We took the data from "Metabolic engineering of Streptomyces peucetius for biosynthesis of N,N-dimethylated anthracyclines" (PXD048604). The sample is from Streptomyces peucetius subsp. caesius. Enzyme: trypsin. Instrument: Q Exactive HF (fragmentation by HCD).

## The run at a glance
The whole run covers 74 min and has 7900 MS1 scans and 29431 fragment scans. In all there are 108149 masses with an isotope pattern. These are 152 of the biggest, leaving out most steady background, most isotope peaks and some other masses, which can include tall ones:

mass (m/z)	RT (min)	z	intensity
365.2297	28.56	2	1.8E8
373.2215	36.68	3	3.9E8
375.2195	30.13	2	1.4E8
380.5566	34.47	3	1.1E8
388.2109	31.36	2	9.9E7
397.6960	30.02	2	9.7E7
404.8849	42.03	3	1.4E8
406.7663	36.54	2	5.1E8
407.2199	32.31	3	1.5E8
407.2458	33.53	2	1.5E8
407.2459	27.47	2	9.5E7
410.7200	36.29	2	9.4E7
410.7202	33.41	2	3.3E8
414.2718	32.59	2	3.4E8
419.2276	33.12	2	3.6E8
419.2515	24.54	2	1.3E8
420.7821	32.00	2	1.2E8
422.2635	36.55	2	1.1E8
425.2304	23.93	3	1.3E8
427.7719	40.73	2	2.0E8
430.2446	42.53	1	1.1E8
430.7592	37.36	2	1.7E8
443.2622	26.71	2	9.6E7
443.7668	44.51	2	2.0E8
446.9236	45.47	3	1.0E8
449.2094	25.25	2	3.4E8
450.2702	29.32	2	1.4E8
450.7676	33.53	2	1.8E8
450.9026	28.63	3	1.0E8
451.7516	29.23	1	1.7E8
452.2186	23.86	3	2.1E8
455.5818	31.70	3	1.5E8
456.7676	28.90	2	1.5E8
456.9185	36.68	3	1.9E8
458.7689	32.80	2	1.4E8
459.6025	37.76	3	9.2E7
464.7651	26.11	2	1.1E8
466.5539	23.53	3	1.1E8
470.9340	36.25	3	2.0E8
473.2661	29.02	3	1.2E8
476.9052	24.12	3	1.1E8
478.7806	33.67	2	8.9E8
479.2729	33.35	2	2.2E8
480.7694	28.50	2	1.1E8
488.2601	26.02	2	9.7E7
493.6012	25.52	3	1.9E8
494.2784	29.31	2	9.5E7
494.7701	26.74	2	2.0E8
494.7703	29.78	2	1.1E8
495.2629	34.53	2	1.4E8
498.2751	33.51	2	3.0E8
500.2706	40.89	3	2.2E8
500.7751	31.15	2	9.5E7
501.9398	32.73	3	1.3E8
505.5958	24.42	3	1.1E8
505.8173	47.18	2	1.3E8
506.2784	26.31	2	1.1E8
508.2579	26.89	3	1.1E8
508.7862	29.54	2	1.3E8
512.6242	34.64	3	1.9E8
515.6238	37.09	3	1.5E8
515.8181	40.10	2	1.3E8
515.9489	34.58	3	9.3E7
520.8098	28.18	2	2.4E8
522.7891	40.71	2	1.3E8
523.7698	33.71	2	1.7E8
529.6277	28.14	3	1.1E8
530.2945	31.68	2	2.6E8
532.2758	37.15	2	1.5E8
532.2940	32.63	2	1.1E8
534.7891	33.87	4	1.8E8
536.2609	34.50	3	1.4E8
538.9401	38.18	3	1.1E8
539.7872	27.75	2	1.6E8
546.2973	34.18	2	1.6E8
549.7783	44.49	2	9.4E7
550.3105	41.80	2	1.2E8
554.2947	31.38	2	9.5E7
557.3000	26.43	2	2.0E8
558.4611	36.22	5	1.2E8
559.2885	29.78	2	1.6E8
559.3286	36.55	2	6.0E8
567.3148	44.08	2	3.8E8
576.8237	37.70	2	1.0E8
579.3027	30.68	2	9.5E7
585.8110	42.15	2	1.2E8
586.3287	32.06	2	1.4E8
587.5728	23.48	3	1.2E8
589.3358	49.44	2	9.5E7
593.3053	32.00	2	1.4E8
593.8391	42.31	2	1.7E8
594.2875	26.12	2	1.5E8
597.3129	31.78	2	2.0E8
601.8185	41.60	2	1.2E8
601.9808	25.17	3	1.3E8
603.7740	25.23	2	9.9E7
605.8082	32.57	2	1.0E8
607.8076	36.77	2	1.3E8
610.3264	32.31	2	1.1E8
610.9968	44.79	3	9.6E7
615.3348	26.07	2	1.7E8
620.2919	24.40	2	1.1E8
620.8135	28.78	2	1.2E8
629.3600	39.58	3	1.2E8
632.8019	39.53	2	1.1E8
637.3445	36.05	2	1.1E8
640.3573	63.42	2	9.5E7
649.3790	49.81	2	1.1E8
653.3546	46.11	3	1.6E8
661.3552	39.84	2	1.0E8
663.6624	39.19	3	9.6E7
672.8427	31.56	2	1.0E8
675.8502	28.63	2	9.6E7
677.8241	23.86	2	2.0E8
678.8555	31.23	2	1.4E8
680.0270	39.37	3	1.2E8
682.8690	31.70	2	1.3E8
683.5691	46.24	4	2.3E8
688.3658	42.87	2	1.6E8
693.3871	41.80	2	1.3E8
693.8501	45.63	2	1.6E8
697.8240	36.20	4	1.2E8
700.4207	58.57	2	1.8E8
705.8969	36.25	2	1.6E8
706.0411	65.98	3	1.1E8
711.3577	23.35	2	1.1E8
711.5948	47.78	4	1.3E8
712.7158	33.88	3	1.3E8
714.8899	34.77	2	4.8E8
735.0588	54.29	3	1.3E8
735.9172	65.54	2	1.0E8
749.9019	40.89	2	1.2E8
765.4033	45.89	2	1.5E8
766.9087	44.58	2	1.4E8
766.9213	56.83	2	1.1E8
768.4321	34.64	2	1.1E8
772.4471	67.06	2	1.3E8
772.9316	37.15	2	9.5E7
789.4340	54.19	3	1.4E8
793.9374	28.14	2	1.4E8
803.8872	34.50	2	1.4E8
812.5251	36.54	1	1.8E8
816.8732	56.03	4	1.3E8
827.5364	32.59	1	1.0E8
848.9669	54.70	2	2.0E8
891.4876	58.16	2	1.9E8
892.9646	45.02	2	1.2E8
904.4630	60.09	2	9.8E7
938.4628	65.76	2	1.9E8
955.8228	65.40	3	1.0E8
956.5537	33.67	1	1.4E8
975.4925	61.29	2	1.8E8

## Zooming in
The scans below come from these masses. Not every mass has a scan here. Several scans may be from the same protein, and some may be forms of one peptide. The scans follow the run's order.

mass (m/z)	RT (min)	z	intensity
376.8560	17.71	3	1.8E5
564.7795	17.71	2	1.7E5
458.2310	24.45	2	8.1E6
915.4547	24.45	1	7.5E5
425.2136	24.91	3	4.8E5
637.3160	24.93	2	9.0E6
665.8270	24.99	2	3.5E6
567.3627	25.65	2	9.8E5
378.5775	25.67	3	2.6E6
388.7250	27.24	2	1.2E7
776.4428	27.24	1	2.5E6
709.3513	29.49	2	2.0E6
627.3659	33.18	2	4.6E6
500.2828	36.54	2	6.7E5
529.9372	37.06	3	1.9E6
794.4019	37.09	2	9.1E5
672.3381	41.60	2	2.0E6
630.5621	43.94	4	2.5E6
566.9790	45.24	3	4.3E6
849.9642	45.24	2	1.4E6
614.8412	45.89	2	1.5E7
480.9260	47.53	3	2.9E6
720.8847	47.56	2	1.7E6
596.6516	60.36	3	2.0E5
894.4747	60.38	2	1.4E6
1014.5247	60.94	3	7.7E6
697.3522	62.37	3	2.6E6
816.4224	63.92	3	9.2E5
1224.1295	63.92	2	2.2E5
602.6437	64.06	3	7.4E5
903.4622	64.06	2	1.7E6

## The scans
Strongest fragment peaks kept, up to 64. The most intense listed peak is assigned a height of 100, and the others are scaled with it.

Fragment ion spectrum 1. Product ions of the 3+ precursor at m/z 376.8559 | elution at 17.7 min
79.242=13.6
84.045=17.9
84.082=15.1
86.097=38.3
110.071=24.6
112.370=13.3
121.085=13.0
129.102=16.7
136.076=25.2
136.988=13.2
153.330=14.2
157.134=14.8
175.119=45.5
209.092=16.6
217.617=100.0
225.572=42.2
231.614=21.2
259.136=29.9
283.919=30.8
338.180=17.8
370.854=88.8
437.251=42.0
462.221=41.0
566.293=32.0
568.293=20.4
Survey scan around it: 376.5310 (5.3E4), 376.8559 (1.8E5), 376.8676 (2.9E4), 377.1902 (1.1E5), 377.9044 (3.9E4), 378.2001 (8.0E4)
Fragment matches:
a1 84.05
imm. H 110.07
imm. Y 136.08
y1 175.12
b4++ 231.61
y2 338.18
parent-H2O+++ 370.85
y3 437.25
b4 462.22
y4 566.29
Possible identities:
  [-17.0265]-QRGHTEVYR (confidence 0.99)
Protein: Nitrogen regulatory protein P-II (OGH68_26505, A0ABY6ICD7)

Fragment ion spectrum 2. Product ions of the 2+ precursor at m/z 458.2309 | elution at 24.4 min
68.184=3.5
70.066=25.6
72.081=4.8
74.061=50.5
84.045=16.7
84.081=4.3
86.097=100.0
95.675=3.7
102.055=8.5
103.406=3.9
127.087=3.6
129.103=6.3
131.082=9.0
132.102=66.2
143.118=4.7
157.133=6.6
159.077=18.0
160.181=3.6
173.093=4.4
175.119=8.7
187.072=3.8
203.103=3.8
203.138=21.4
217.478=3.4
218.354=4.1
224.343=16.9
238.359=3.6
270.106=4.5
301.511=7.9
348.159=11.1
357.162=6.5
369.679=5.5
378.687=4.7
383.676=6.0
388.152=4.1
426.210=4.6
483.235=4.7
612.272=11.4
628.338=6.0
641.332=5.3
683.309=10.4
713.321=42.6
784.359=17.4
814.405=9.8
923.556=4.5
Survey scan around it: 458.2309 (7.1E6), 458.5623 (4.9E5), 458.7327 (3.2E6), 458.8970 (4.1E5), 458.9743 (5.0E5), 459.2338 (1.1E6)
Fragment matches:
imm. P 70.07
a1 74.06
imm. E-H2O 84.05
imm. L/I 86.10
imm. E 102.06
a2 131.08
y1 132.10
b2 159.08
int(GE) 187.07
y2 203.14
b3-H2O 270.11
b7-H2O++ 348.16
b7++ 357.16
b8-H2O++ 383.68
b4-H2O 426.21
b5-H2O 483.24
y6 628.34
b7 713.32
b8 784.36
y8 814.41
Possible identities:
  TGERGPDAL (confidence 0.99)
Protein: Nitrogen regulatory protein P-II (OGH68_26505, A0ABY6ICD7)

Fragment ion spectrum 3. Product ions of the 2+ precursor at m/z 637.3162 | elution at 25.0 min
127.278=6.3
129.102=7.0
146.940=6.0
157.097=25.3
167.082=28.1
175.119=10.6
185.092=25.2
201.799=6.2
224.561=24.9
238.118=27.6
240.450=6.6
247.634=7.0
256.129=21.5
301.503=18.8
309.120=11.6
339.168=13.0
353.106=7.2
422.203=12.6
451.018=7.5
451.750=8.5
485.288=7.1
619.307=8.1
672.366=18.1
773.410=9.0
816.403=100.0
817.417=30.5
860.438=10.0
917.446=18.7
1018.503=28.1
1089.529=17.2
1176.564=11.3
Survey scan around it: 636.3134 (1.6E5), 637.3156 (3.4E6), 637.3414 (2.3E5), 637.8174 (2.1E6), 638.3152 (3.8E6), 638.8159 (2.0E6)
Fragment matches:
a2 157.10
b2-H2O 167.08
y1 175.12
b2 185.09
b3-H2O 238.12
b3 256.13
b4-H2O 339.17
y8 816.40
y9 917.45
y10 1018.50
y11 1089.53
y12 1176.56
Possible identities:
  PSATTPTMSAGPR (confidence 0.99)

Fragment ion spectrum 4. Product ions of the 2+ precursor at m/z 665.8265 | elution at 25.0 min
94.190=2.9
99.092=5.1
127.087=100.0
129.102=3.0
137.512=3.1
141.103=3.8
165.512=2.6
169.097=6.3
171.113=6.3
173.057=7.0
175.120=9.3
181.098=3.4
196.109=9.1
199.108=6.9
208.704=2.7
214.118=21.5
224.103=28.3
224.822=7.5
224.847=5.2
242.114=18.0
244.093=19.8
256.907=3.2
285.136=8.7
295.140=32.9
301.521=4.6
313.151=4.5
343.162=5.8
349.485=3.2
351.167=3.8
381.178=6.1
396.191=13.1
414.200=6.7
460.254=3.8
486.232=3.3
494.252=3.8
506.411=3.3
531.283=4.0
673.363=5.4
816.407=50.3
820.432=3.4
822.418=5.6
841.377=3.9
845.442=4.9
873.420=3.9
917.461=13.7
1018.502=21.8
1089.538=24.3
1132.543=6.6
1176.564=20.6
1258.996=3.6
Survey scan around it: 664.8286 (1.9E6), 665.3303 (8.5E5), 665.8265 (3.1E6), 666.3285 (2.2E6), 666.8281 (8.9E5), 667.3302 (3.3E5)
Against scan 3, this peptide measures about 57.02 Da heavier. Recurring here: that scan's y1, y8, y9, y10, y11 and y12. Shifted by that mass: scan 3's b2 to 242.11, b3 to 313.15.
Fragment matches:
a1 127.09
int(TP-CO) 171.11
y1 175.12
int(TP-H2O) 181.10
int(TP) 199.11
a2 214.12
b2-H2O 224.10
b2 242.11
b3-H2O 295.14
b3 313.15
b4-H2O 396.19
b4 414.20
y8 816.41
y9 917.46
y10 1018.50
y11 1089.54
y12 1176.56
Possible identities:
  [+57.0215]-PSATTPTMSAGPR (confidence 0.80)
  something unlisted (confidence 0.20)

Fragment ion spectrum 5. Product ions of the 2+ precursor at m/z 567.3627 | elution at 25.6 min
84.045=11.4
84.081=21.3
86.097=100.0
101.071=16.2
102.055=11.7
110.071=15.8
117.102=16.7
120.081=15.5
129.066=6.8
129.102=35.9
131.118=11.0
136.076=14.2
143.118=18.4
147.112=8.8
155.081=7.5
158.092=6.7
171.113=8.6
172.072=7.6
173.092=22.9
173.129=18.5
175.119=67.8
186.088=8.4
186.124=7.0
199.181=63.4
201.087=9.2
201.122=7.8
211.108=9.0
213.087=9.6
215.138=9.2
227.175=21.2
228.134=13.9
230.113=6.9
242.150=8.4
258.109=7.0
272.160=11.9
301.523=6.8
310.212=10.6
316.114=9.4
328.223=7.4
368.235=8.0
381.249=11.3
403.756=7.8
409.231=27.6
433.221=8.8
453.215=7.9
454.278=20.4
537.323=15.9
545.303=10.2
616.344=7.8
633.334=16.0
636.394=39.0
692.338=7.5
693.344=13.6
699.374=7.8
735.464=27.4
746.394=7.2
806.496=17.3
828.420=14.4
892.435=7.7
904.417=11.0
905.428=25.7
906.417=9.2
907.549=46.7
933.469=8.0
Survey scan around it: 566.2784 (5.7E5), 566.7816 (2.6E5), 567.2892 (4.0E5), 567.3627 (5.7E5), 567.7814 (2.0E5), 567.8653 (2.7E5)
Fragment matches:
imm. K-NH3 84.08
imm. L/I 86.10
imm. H 110.07
int(AV-CO) 143.12
int(TA-H2O) 155.08
y1-NH3 158.09
int(AV) 171.11
int(TA) 173.09
y1 175.12
a2 199.18
int(IT) 215.14
b2 227.18
int(TAV) 272.16
b3-H2O 310.21
b3 328.22
y6++ 368.24
b4-H2O 381.25
y7++ 403.76
y3 409.23
y8++ 454.28
y4 537.32
y5 636.39
y6 735.46
y7 806.50
y8 907.55
Possible identities:
  LITAVVKPHR (confidence 0.99)
Protein: Nitrogen regulatory protein P-II (OGH68_26505, A0ABY6ICD7)

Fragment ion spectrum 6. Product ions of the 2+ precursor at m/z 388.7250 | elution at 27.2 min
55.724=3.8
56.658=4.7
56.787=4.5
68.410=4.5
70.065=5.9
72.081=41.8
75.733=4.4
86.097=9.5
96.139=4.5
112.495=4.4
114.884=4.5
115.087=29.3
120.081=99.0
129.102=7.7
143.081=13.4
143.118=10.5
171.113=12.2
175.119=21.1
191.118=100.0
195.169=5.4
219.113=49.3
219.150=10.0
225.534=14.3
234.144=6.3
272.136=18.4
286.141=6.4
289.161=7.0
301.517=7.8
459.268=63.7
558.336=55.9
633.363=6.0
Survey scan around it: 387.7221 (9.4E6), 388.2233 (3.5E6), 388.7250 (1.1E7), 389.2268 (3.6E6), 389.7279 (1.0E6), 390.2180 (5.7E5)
Fragment matches:
imm. V 72.08
imm. F 120.08
int(VA-CO) 143.12
int(VA) 171.11
y1 175.12
a2 191.12
b2 219.11
y2-NH3 272.14
y2 289.16
y4 459.27
y5 558.34
Possible identities:
  AFVAVNR (confidence 0.95)
Protein: DUF3618 domain-containing protein (OGH68_13125, A0ABY6I5R4)

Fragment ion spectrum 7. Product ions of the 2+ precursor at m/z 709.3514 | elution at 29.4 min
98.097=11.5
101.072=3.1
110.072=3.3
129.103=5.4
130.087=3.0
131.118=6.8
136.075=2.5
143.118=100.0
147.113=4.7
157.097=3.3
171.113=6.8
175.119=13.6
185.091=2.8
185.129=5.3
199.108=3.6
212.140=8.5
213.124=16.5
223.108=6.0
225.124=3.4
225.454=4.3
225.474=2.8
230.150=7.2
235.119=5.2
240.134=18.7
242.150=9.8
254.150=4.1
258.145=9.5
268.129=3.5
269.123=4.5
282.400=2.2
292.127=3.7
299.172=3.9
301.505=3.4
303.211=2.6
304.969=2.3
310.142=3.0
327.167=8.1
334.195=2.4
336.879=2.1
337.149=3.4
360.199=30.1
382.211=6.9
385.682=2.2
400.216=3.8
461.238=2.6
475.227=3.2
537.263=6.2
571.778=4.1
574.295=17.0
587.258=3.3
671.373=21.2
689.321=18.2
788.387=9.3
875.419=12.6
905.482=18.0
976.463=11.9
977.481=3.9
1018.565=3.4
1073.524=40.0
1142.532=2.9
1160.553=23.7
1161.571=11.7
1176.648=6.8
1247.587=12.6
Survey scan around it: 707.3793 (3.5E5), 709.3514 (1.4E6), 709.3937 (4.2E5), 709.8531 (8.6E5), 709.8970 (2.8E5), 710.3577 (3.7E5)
Fragment matches: no assignments
Possible identities: unidentified
Some peaks fit a peptide that may have been co-isolated: IQGTIPHPIQGEK, charge 2, m/z 709.39; its peaks: y1 147.11, b2 242.15, b3 299.17, b4 400.22, y4 461.24, y6 671.37, y8 905.48, y9 1018.57

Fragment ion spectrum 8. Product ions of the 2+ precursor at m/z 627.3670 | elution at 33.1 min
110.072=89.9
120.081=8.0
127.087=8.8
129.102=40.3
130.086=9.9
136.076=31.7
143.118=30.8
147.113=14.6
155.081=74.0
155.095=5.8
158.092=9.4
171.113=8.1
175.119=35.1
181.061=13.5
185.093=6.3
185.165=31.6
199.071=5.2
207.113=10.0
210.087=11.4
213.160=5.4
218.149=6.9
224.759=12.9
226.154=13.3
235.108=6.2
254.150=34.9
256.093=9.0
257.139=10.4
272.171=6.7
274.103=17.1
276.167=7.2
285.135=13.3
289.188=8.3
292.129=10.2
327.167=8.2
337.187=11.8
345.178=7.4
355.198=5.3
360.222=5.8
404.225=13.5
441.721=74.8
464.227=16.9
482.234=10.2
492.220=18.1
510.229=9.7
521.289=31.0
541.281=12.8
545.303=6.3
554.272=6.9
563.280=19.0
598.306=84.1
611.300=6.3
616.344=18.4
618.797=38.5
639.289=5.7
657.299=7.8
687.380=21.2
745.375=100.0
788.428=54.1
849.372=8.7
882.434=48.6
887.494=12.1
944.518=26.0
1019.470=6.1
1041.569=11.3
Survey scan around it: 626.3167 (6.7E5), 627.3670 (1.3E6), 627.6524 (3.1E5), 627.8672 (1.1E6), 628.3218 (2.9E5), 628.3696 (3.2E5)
Fragment matches:
y1-H2O 129.10
y1-NH3 130.09
y1 147.11
a2 185.17
b2 213.16
y2 218.15
int(PGV) 254.15
y3 289.19
int(PGVT) 355.20
y4 360.22
y12++ 521.29
y6 545.30
y7 616.34
y8 687.38
y9 788.43
y10 887.49
y11 944.52
y12 1041.57
Possible identities:
  VLPGVTAANAAAAK (confidence 0.99)
Protein: Precorrin-2 C(20)-methyltransferase (OGH68_10415, A0ABY6I7B5)

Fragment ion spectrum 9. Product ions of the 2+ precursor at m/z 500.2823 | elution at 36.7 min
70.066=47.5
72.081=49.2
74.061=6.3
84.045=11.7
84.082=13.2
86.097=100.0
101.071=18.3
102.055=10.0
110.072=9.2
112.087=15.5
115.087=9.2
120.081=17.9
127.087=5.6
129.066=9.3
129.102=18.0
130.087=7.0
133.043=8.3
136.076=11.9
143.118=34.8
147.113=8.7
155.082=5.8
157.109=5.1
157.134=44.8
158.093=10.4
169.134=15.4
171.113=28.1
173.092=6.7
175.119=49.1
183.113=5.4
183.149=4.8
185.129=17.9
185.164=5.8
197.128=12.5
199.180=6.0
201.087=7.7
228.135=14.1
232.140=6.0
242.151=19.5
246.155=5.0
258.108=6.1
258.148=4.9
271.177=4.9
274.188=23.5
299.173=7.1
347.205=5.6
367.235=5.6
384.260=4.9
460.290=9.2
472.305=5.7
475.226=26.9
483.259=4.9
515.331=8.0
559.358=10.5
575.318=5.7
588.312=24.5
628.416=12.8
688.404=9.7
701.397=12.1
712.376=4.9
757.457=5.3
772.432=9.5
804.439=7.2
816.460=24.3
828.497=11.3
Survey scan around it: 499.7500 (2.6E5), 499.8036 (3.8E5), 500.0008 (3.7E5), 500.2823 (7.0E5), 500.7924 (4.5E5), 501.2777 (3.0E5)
Fragment matches:
imm. V 72.08
imm. E-H2O 84.05
imm. L/I 86.10
a2 101.07
imm. E 102.06
imm. R-NH3 112.09
b2 129.07
y1-H2O 157.11
y1-NH3 158.09
y1 175.12
b3 228.14
y2 232.14
a4 271.18
b4 299.17
y5 475.23
y6 588.31
y7 701.40
y8 772.43
Possible identities:
  AGVALLGGEGR (confidence 0.99)
Protein: Alkaline phosphatase family protein (OGH68_27930, A0ABY6ID42)

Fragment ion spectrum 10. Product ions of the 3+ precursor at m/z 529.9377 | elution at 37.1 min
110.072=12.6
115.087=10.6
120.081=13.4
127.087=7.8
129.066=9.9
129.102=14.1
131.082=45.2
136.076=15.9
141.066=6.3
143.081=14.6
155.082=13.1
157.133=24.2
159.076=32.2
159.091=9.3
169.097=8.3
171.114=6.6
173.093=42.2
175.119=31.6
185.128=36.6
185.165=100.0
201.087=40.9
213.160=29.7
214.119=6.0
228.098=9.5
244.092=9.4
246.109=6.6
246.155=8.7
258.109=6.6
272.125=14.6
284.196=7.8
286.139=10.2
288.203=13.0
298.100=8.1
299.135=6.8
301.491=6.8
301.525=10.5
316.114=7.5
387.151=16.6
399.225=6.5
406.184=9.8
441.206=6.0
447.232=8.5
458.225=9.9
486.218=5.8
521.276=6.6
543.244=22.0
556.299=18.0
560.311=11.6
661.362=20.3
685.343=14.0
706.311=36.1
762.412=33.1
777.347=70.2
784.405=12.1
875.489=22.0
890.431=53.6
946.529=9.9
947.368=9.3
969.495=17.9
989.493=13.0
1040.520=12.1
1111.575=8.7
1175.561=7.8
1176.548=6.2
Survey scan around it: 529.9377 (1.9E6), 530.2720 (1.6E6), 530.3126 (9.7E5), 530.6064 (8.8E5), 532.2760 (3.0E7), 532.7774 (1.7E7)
Fragment matches:
imm. H 110.07
imm. Y 136.08
y1 175.12
a2 185.17
b2 213.16
y2 246.16
y4++ 272.13
b3 284.20
int(ADV) 286.14
int(EAD-H2O) 298.10
int(EAD) 316.11
int(AEAD) 387.15
int(ADVI) 399.23
y3 406.18
y4 543.24
y5 706.31
y6 777.35
y7 890.43
y8 989.49
y10 1175.56
Possible identities:
  VIAEADVIAYHC[+57.0215]AR (confidence 0.99)
Protein: Precorrin-2 C(20)-methyltransferase (OGH68_10415, A0ABY6I7B5)

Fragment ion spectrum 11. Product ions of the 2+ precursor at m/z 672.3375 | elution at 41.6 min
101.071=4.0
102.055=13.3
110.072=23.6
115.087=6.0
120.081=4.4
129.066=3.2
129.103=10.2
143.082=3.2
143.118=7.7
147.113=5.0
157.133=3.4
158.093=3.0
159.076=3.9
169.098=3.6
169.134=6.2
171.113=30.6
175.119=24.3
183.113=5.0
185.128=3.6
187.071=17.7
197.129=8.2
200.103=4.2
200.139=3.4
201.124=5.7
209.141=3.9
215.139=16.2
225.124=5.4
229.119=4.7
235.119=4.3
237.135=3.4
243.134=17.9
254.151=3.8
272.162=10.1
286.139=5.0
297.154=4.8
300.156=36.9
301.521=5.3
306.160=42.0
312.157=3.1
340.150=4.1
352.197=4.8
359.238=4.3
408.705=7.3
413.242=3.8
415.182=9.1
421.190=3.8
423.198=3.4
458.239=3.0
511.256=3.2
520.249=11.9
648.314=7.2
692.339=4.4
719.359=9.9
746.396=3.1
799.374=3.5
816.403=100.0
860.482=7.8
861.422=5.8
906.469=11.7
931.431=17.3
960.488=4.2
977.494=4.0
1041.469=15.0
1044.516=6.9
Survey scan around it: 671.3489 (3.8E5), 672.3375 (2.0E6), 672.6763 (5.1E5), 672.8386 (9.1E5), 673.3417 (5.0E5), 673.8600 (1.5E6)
Fragment matches:
imm. Q 101.07
imm. E 102.06
a2 143.12
y1-NH3 158.09
int(GE-CO) 159.08
int(PA) 169.10
b2 171.11
y1 175.12
int(GE) 187.07
int(AQ) 200.10
int(LD-CO) 201.12
int(EL-CO) 215.14
int(EL-H2O) 225.12
int(LD) 229.12
int(EL) 243.13
a3 272.16
int(PAQ) 297.15
b3 300.16
y2 306.16
y7++ 408.71
b4 413.24
int(GELD) 415.18
y3 421.19
y5 648.31
y7-NH3 799.37
y7 816.40
y8 931.43
y9 1044.52
Possible identities:
  LGELDPAQVDMR (confidence 0.99)
Protein: Precorrin-2 C(20)-methyltransferase (OGH68_10415, A0ABY6I7B5)

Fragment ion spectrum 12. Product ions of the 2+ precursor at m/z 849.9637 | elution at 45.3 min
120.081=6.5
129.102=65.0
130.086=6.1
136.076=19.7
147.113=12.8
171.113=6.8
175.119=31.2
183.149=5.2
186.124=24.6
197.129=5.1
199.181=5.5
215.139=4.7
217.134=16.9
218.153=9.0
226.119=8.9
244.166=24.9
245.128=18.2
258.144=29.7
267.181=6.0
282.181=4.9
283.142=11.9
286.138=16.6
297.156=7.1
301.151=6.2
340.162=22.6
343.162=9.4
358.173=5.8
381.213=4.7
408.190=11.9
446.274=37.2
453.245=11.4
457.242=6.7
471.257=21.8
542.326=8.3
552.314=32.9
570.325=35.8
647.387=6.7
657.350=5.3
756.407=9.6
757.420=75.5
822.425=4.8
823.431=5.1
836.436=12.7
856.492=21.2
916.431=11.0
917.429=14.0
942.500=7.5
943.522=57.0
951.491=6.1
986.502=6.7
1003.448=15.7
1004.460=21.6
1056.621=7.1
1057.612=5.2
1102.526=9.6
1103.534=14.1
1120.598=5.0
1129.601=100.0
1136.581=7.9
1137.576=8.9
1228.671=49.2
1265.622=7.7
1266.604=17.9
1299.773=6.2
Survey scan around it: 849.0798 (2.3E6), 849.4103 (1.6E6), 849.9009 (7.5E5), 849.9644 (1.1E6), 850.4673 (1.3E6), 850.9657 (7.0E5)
Fragment matches:
b2 171.11
y1 175.12
int(GK) 186.12
int(VP) 197.13
a3 258.14
b3 286.14
int(DGK) 301.15
b4 343.16
int(GDGK) 358.17
y4 446.27
b5-H2O 453.25
b5 471.26
a6 542.33
b6-H2O 552.31
b6 570.33
b7 756.41
y7 757.42
y8 856.49
b9 942.50
y9 943.52
y10 1129.60
y11 1228.67
Possible identities:
  IGDGKVWSVPVDTAVR (confidence 0.99)
Protein: Nitrogen regulatory protein P-II (OGH68_26505, A0ABY6ICD7)

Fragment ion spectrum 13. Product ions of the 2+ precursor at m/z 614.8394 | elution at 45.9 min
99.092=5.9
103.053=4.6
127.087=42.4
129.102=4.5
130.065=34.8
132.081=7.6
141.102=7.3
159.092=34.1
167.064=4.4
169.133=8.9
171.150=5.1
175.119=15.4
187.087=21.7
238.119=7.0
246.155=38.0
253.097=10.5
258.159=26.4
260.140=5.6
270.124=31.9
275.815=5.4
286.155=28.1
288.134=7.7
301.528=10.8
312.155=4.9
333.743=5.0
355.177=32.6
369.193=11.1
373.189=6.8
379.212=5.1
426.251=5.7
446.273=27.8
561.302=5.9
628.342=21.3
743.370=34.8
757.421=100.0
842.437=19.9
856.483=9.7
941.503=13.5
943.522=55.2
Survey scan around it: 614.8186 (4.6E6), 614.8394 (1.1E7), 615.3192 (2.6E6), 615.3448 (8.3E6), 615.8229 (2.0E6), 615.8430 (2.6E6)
Against scan 12, this peptide measures about 470.25 Da lighter. The peaks in common include that scan's y1, y4, y7, y8 and y9. Moved by the same mass: scan 12's b7 to 286.16 (b2 here).
Fragment matches:
imm. W 159.09
y1 175.12
a2 258.16
b2 286.16
int(PVD) 312.16
b3-H2O 355.18
b3 373.19
y7++ 379.21
y4 446.27
y5 561.30
y7 757.42
y8 856.48
y9 943.52
Possible identities:
  VWSVPVDTAVR (confidence 0.99)
Protein: Nitrogen regulatory protein P-II (OGH68_26505, A0ABY6ICD7)

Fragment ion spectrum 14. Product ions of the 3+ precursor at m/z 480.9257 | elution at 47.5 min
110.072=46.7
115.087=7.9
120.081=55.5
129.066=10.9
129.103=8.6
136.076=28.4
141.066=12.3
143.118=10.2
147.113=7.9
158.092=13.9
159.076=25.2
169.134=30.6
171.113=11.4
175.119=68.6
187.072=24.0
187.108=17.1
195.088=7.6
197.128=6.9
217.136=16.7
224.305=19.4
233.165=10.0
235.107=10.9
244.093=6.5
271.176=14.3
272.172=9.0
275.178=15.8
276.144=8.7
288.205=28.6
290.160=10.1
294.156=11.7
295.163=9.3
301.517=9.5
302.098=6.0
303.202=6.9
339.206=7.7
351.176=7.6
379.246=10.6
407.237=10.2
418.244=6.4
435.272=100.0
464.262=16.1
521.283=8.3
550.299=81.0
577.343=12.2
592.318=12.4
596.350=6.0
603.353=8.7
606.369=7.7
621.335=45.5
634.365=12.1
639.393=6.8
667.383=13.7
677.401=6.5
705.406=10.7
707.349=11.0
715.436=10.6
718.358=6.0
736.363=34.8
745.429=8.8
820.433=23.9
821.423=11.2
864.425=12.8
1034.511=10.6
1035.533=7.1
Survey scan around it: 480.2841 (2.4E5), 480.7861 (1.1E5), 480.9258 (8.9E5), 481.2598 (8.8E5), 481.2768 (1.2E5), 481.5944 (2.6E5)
Fragment matches:
imm. H 110.07
imm. F 120.08
int(GA) 129.07
a2 143.12
y1-NH3 158.09
int(AD-CO) 159.08
b2 171.11
y1 175.12
int(AD) 187.07
int(HG) 195.09
int(GAD) 244.09
y2-NH3 271.18
y2 288.21
int(GVH) 294.16
int(DAD) 302.10
int(GVHG) 351.18
a4 379.25
b4 407.24
y3-NH3 418.24
y3 435.27
b5 464.26
y4 550.30
b6 577.34
a7 606.37
y5 621.34
b7 634.37
b8 705.41
y6-H2O 718.36
y6 736.36
b9 820.43
y8 864.43
Possible identities:
  LGVHGLGADADFLR (confidence 0.70)
  IGVHGLGADADFLR (confidence 0.25)
These differ only by I and L, which have the same mass.

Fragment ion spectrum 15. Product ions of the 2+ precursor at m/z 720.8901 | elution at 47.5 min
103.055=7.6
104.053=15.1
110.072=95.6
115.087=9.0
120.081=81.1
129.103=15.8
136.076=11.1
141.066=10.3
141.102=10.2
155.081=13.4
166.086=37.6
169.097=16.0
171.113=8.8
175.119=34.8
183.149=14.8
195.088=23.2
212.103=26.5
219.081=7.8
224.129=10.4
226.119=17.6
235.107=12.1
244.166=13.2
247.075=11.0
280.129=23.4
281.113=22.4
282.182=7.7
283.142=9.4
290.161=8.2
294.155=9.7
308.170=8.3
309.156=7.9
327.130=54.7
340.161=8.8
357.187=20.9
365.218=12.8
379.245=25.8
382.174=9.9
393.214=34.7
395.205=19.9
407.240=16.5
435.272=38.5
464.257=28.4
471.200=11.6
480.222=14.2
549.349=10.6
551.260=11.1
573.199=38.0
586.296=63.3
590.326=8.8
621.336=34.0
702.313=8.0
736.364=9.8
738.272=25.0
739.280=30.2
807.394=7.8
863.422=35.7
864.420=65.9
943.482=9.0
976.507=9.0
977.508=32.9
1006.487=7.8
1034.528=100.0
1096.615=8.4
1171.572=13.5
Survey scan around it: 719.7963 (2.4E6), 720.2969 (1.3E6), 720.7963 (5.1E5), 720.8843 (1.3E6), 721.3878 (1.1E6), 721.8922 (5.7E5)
Fragment matches:
imm. H 110.07
imm. F 120.08
b2 171.11
y1 175.12
int(HG) 195.09
int(GVH) 294.16
int(HGL) 308.17
a4 379.25
b4 407.24
y3 435.27
b5 464.26
y11++ 586.30
y5 621.34
y6 736.36
y7 807.39
y8 864.42
y9 977.51
b11 1006.49
y10 1034.53
Possible identities:
  LGVHGLGADADFLR (confidence 0.65)
  IGVHGLGADADFLR (confidence 0.25)
These differ only by I and L, which have the same mass.

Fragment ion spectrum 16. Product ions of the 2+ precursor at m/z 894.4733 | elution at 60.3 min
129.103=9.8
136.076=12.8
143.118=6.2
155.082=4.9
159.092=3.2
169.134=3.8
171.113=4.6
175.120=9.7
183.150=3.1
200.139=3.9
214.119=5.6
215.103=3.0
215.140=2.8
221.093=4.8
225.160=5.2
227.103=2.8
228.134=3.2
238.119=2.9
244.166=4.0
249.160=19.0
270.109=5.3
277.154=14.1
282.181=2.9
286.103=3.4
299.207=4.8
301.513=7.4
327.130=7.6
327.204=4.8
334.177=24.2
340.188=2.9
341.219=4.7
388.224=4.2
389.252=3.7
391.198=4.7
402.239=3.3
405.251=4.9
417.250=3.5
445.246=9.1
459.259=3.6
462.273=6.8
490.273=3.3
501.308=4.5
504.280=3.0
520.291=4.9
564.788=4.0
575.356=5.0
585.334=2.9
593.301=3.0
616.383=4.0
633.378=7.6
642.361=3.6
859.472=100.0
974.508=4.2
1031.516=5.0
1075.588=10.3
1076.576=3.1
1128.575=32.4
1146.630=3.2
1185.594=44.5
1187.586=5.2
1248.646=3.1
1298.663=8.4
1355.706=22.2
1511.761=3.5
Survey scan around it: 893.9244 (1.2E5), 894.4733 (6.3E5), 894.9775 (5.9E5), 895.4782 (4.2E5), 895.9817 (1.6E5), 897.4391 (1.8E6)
Fragment matches:
imm. Y 136.08
int(GL-CO) 143.12
int(GP) 155.08
int(GL) 171.11
y1 175.12
int(GVG) 214.12
int(TL) 215.14
int(YG) 221.09
int(PE) 227.10
int(GLG) 228.13
a2 249.16
int(PGD) 270.11
b2 277.15
int(GPGD) 327.13
int(GVGL) 327.20
b3 334.18
int(PEL) 340.19
y3 389.25
a5 462.27
b5 490.27
y4 520.29
y10++ 564.79
b6-H2O 585.33
y11++ 593.30
y5 633.38
b7-H2O 642.36
y7 859.47
y8 974.51
y9 1031.52
y10 1128.58
y11 1185.59
y12 1298.66
y13 1355.71
Possible identities:
  LYGVGLGPGDPELMTLR (confidence 0.99)
Protein: Precorrin-2 C(20)-methyltransferase (OGH68_10415, A0ABY6I7B5)

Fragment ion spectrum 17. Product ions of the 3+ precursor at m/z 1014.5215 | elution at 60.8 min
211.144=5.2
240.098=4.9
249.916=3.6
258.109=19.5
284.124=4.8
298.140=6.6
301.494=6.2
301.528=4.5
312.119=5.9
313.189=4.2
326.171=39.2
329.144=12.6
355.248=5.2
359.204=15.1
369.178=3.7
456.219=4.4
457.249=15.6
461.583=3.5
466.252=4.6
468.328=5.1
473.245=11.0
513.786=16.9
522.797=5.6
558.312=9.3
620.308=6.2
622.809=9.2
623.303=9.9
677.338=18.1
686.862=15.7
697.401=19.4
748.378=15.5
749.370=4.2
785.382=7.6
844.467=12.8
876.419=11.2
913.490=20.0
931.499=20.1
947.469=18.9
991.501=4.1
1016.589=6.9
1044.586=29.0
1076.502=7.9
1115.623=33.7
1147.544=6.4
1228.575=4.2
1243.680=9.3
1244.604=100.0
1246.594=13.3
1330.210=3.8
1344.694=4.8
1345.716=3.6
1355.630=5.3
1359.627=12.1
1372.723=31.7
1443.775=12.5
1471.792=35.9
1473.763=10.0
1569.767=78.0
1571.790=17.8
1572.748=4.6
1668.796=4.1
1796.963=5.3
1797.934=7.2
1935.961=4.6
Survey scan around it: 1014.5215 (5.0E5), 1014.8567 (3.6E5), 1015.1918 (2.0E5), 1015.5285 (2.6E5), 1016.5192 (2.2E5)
Fragment matches: no assignments
Possible identities: no confident match

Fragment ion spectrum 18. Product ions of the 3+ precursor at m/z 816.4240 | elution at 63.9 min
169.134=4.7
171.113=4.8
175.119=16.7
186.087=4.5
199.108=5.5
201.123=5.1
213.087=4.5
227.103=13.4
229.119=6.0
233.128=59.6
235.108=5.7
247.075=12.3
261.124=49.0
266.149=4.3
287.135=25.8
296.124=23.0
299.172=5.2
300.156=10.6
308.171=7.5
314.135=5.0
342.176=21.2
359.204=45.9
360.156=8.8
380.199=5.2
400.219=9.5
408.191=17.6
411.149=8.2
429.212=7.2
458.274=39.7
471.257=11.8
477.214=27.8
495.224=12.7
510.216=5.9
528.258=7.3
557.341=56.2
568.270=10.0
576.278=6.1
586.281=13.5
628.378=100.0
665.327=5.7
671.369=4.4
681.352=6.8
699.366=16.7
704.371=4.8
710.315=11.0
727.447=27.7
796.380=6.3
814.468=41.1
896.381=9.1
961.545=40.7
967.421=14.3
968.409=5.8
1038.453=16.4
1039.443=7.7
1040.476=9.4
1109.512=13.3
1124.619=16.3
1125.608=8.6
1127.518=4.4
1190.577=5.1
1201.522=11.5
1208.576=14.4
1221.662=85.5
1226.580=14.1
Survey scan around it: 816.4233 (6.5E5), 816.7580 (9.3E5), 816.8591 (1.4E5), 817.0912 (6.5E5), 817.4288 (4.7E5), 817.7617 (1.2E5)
Fragment matches:
int(VA) 171.11
y1 175.12
int(GQ) 186.09
int(PE-CO) 199.11
int(DI-CO) 201.12
int(DP) 213.09
int(PE) 227.10
int(DI) 229.12
int(PY-CO) 233.13
int(FS) 235.11
int(PY) 261.12
b3 287.14
int(PES-H2O) 296.12
int(GQL) 299.17
int(LAD) 300.16
int(PES) 314.14
y3-NH3 342.18
y3 359.20
b4 400.22
int(PYF) 408.19
y4 458.27
b5 471.26
int(PYFS) 495.22
y5 557.34
b6-H2O 568.27
b6 586.28
y6 628.38
int(PYFSVA) 665.33
a7 671.37
b7-H2O 681.35
b7 699.37
y7 727.45
b8-H2O 796.38
y8 814.47
y9 961.55
b10 1040.48
b11-H2O 1109.51
y10 1124.62
b11 1127.52
b12-H2O 1208.58
y11 1221.66
b12 1226.58
Possible identities:
  TGQLADIDPESVPYFSVAVVPSR (confidence 0.99)
Protein: Precorrin-2 C(20)-methyltransferase (OGH68_10415, A0ABY6I7B5)

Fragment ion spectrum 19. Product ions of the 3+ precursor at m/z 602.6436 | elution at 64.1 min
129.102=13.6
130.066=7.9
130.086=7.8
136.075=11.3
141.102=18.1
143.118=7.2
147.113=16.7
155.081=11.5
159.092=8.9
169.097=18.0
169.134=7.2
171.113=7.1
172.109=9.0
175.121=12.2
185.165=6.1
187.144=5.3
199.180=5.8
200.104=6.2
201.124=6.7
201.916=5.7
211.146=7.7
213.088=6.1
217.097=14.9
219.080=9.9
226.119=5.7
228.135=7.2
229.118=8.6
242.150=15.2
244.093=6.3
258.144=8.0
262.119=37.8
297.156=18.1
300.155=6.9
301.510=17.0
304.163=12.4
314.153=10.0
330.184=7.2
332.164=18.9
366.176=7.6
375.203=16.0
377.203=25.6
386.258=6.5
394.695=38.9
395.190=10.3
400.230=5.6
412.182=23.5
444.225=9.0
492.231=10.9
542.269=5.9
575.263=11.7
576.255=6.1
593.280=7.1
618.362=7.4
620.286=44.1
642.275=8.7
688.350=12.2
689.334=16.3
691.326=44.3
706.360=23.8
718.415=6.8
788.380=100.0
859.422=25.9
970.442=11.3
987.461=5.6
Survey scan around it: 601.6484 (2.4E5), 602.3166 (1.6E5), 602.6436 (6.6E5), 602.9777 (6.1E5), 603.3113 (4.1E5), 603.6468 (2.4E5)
Fragment matches:
y1-H2O 129.10
y2-NH3++ 130.07
y1-NH3 130.09
int(AP-CO) 141.10
y1 147.11
int(AP) 169.10
int(QA-CO) 172.11
int(QA) 200.10
int(LS) 201.12
int(SM) 219.08
int(PAG) 226.12
int(NL) 228.14
int(LQ) 242.15
int(GAD) 244.09
y2-H2O 258.14
b2 262.12
int(QAP) 297.16
int(LSM-H2O) 314.15
int(LSM) 332.16
b3 375.20
y3 377.20
y8++ 394.70
int(PAGAD) 412.18
b4-H2O 444.23
y4 492.23
y11-NH3++ 542.27
b5-H2O 575.26
b5-NH3 576.26
b5 593.28
y6 620.29
b6-H2O 688.35
b6-NH3 689.33
y7 691.33
b6 706.36
y8 788.38
y9 859.42
y10-NH3 970.44
Possible identities:
  FNLSMLLQAPAGADTEK (confidence 0.99)

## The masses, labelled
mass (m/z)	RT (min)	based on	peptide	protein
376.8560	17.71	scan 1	[-17.0265]-QRGHTEVYR	Nitrogen regulatory protein P-II (A0ABY6ICD7)
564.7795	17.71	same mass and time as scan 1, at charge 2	[-17.0265]-QRGHTEVYR	Nitrogen regulatory protein P-II (A0ABY6ICD7)
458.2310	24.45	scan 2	TGERGPDAL	Nitrogen regulatory protein P-II (A0ABY6ICD7)
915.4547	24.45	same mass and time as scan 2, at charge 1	TGERGPDAL	Nitrogen regulatory protein P-II (A0ABY6ICD7)
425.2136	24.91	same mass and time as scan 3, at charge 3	PSATTPTMSAGPR	-
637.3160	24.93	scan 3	PSATTPTMSAGPR	-
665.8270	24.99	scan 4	[+57.0215]-PSATTPTMSAGPR (uncertain)	-
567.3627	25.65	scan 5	LITAVVKPHR	Nitrogen regulatory protein P-II (A0ABY6ICD7)
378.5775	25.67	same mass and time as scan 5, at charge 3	LITAVVKPHR	Nitrogen regulatory protein P-II (A0ABY6ICD7)
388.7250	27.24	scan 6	AFVAVNR	DUF3618 domain-containing protein (A0ABY6I5R4)
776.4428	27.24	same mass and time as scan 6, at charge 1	AFVAVNR	DUF3618 domain-containing protein (A0ABY6I5R4)
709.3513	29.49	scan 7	not assigned	-
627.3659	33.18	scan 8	VLPGVTAANAAAAK	Precorrin-2 C(20)-methyltransferase (A0ABY6I7B5)
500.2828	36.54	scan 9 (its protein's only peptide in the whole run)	AGVALLGGEGR	Alkaline phosphatase family protein (A0ABY6ID42) (rests on one peptide)
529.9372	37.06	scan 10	VIAEADVIAYHC[+57.0215]AR	Precorrin-2 C(20)-methyltransferase (A0ABY6I7B5)
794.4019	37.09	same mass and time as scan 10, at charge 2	VIAEADVIAYHC[+57.0215]AR	Precorrin-2 C(20)-methyltransferase (A0ABY6I7B5)
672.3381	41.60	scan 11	LGELDPAQVDMR	Precorrin-2 C(20)-methyltransferase (A0ABY6I7B5)
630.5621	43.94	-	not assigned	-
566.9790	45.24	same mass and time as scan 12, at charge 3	IGDGKVWSVPVDTAVR	Nitrogen regulatory protein P-II (A0ABY6ICD7)
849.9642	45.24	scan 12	IGDGKVWSVPVDTAVR	Nitrogen regulatory protein P-II (A0ABY6ICD7)
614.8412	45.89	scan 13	VWSVPVDTAVR	Nitrogen regulatory protein P-II (A0ABY6ICD7)
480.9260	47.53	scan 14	LGVHGLGADADFLR (I or L uncertain)	-
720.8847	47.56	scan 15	LGVHGLGADADFLR (I or L uncertain)	-
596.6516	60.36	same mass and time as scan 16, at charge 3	LYGVGLGPGDPELMTLR	Precorrin-2 C(20)-methyltransferase (A0ABY6I7B5)
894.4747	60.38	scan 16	LYGVGLGPGDPELMTLR	Precorrin-2 C(20)-methyltransferase (A0ABY6I7B5)
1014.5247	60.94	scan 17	not assigned	-
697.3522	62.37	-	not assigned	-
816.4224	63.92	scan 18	TGQLADIDPESVPYFSVAVVPSR	Precorrin-2 C(20)-methyltransferase (A0ABY6I7B5)
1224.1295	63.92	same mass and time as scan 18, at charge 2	TGQLADIDPESVPYFSVAVVPSR	Precorrin-2 C(20)-methyltransferase (A0ABY6I7B5)
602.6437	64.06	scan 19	FNLSMLLQAPAGADTEK	-
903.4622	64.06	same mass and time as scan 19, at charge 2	FNLSMLLQAPAGADTEK	-

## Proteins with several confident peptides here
- Scans 1, 2, 5, 12 and 13: 5 peptides of Nitrogen regulatory protein P-II (OGH68_26505, A0ABY6ICD7). These scans cover residues 3-12, 39-47, 86-101 and 104-112 of its 112 residues.
- Scans 8, 10, 11, 16 and 18: 5 peptides of Precorrin-2 C(20)-methyltransferase (OGH68_10415, A0ABY6I7B5). These scans cover residues 9-25, 29-42, 219-241, 357-370 and 457-468 of its 498 residues.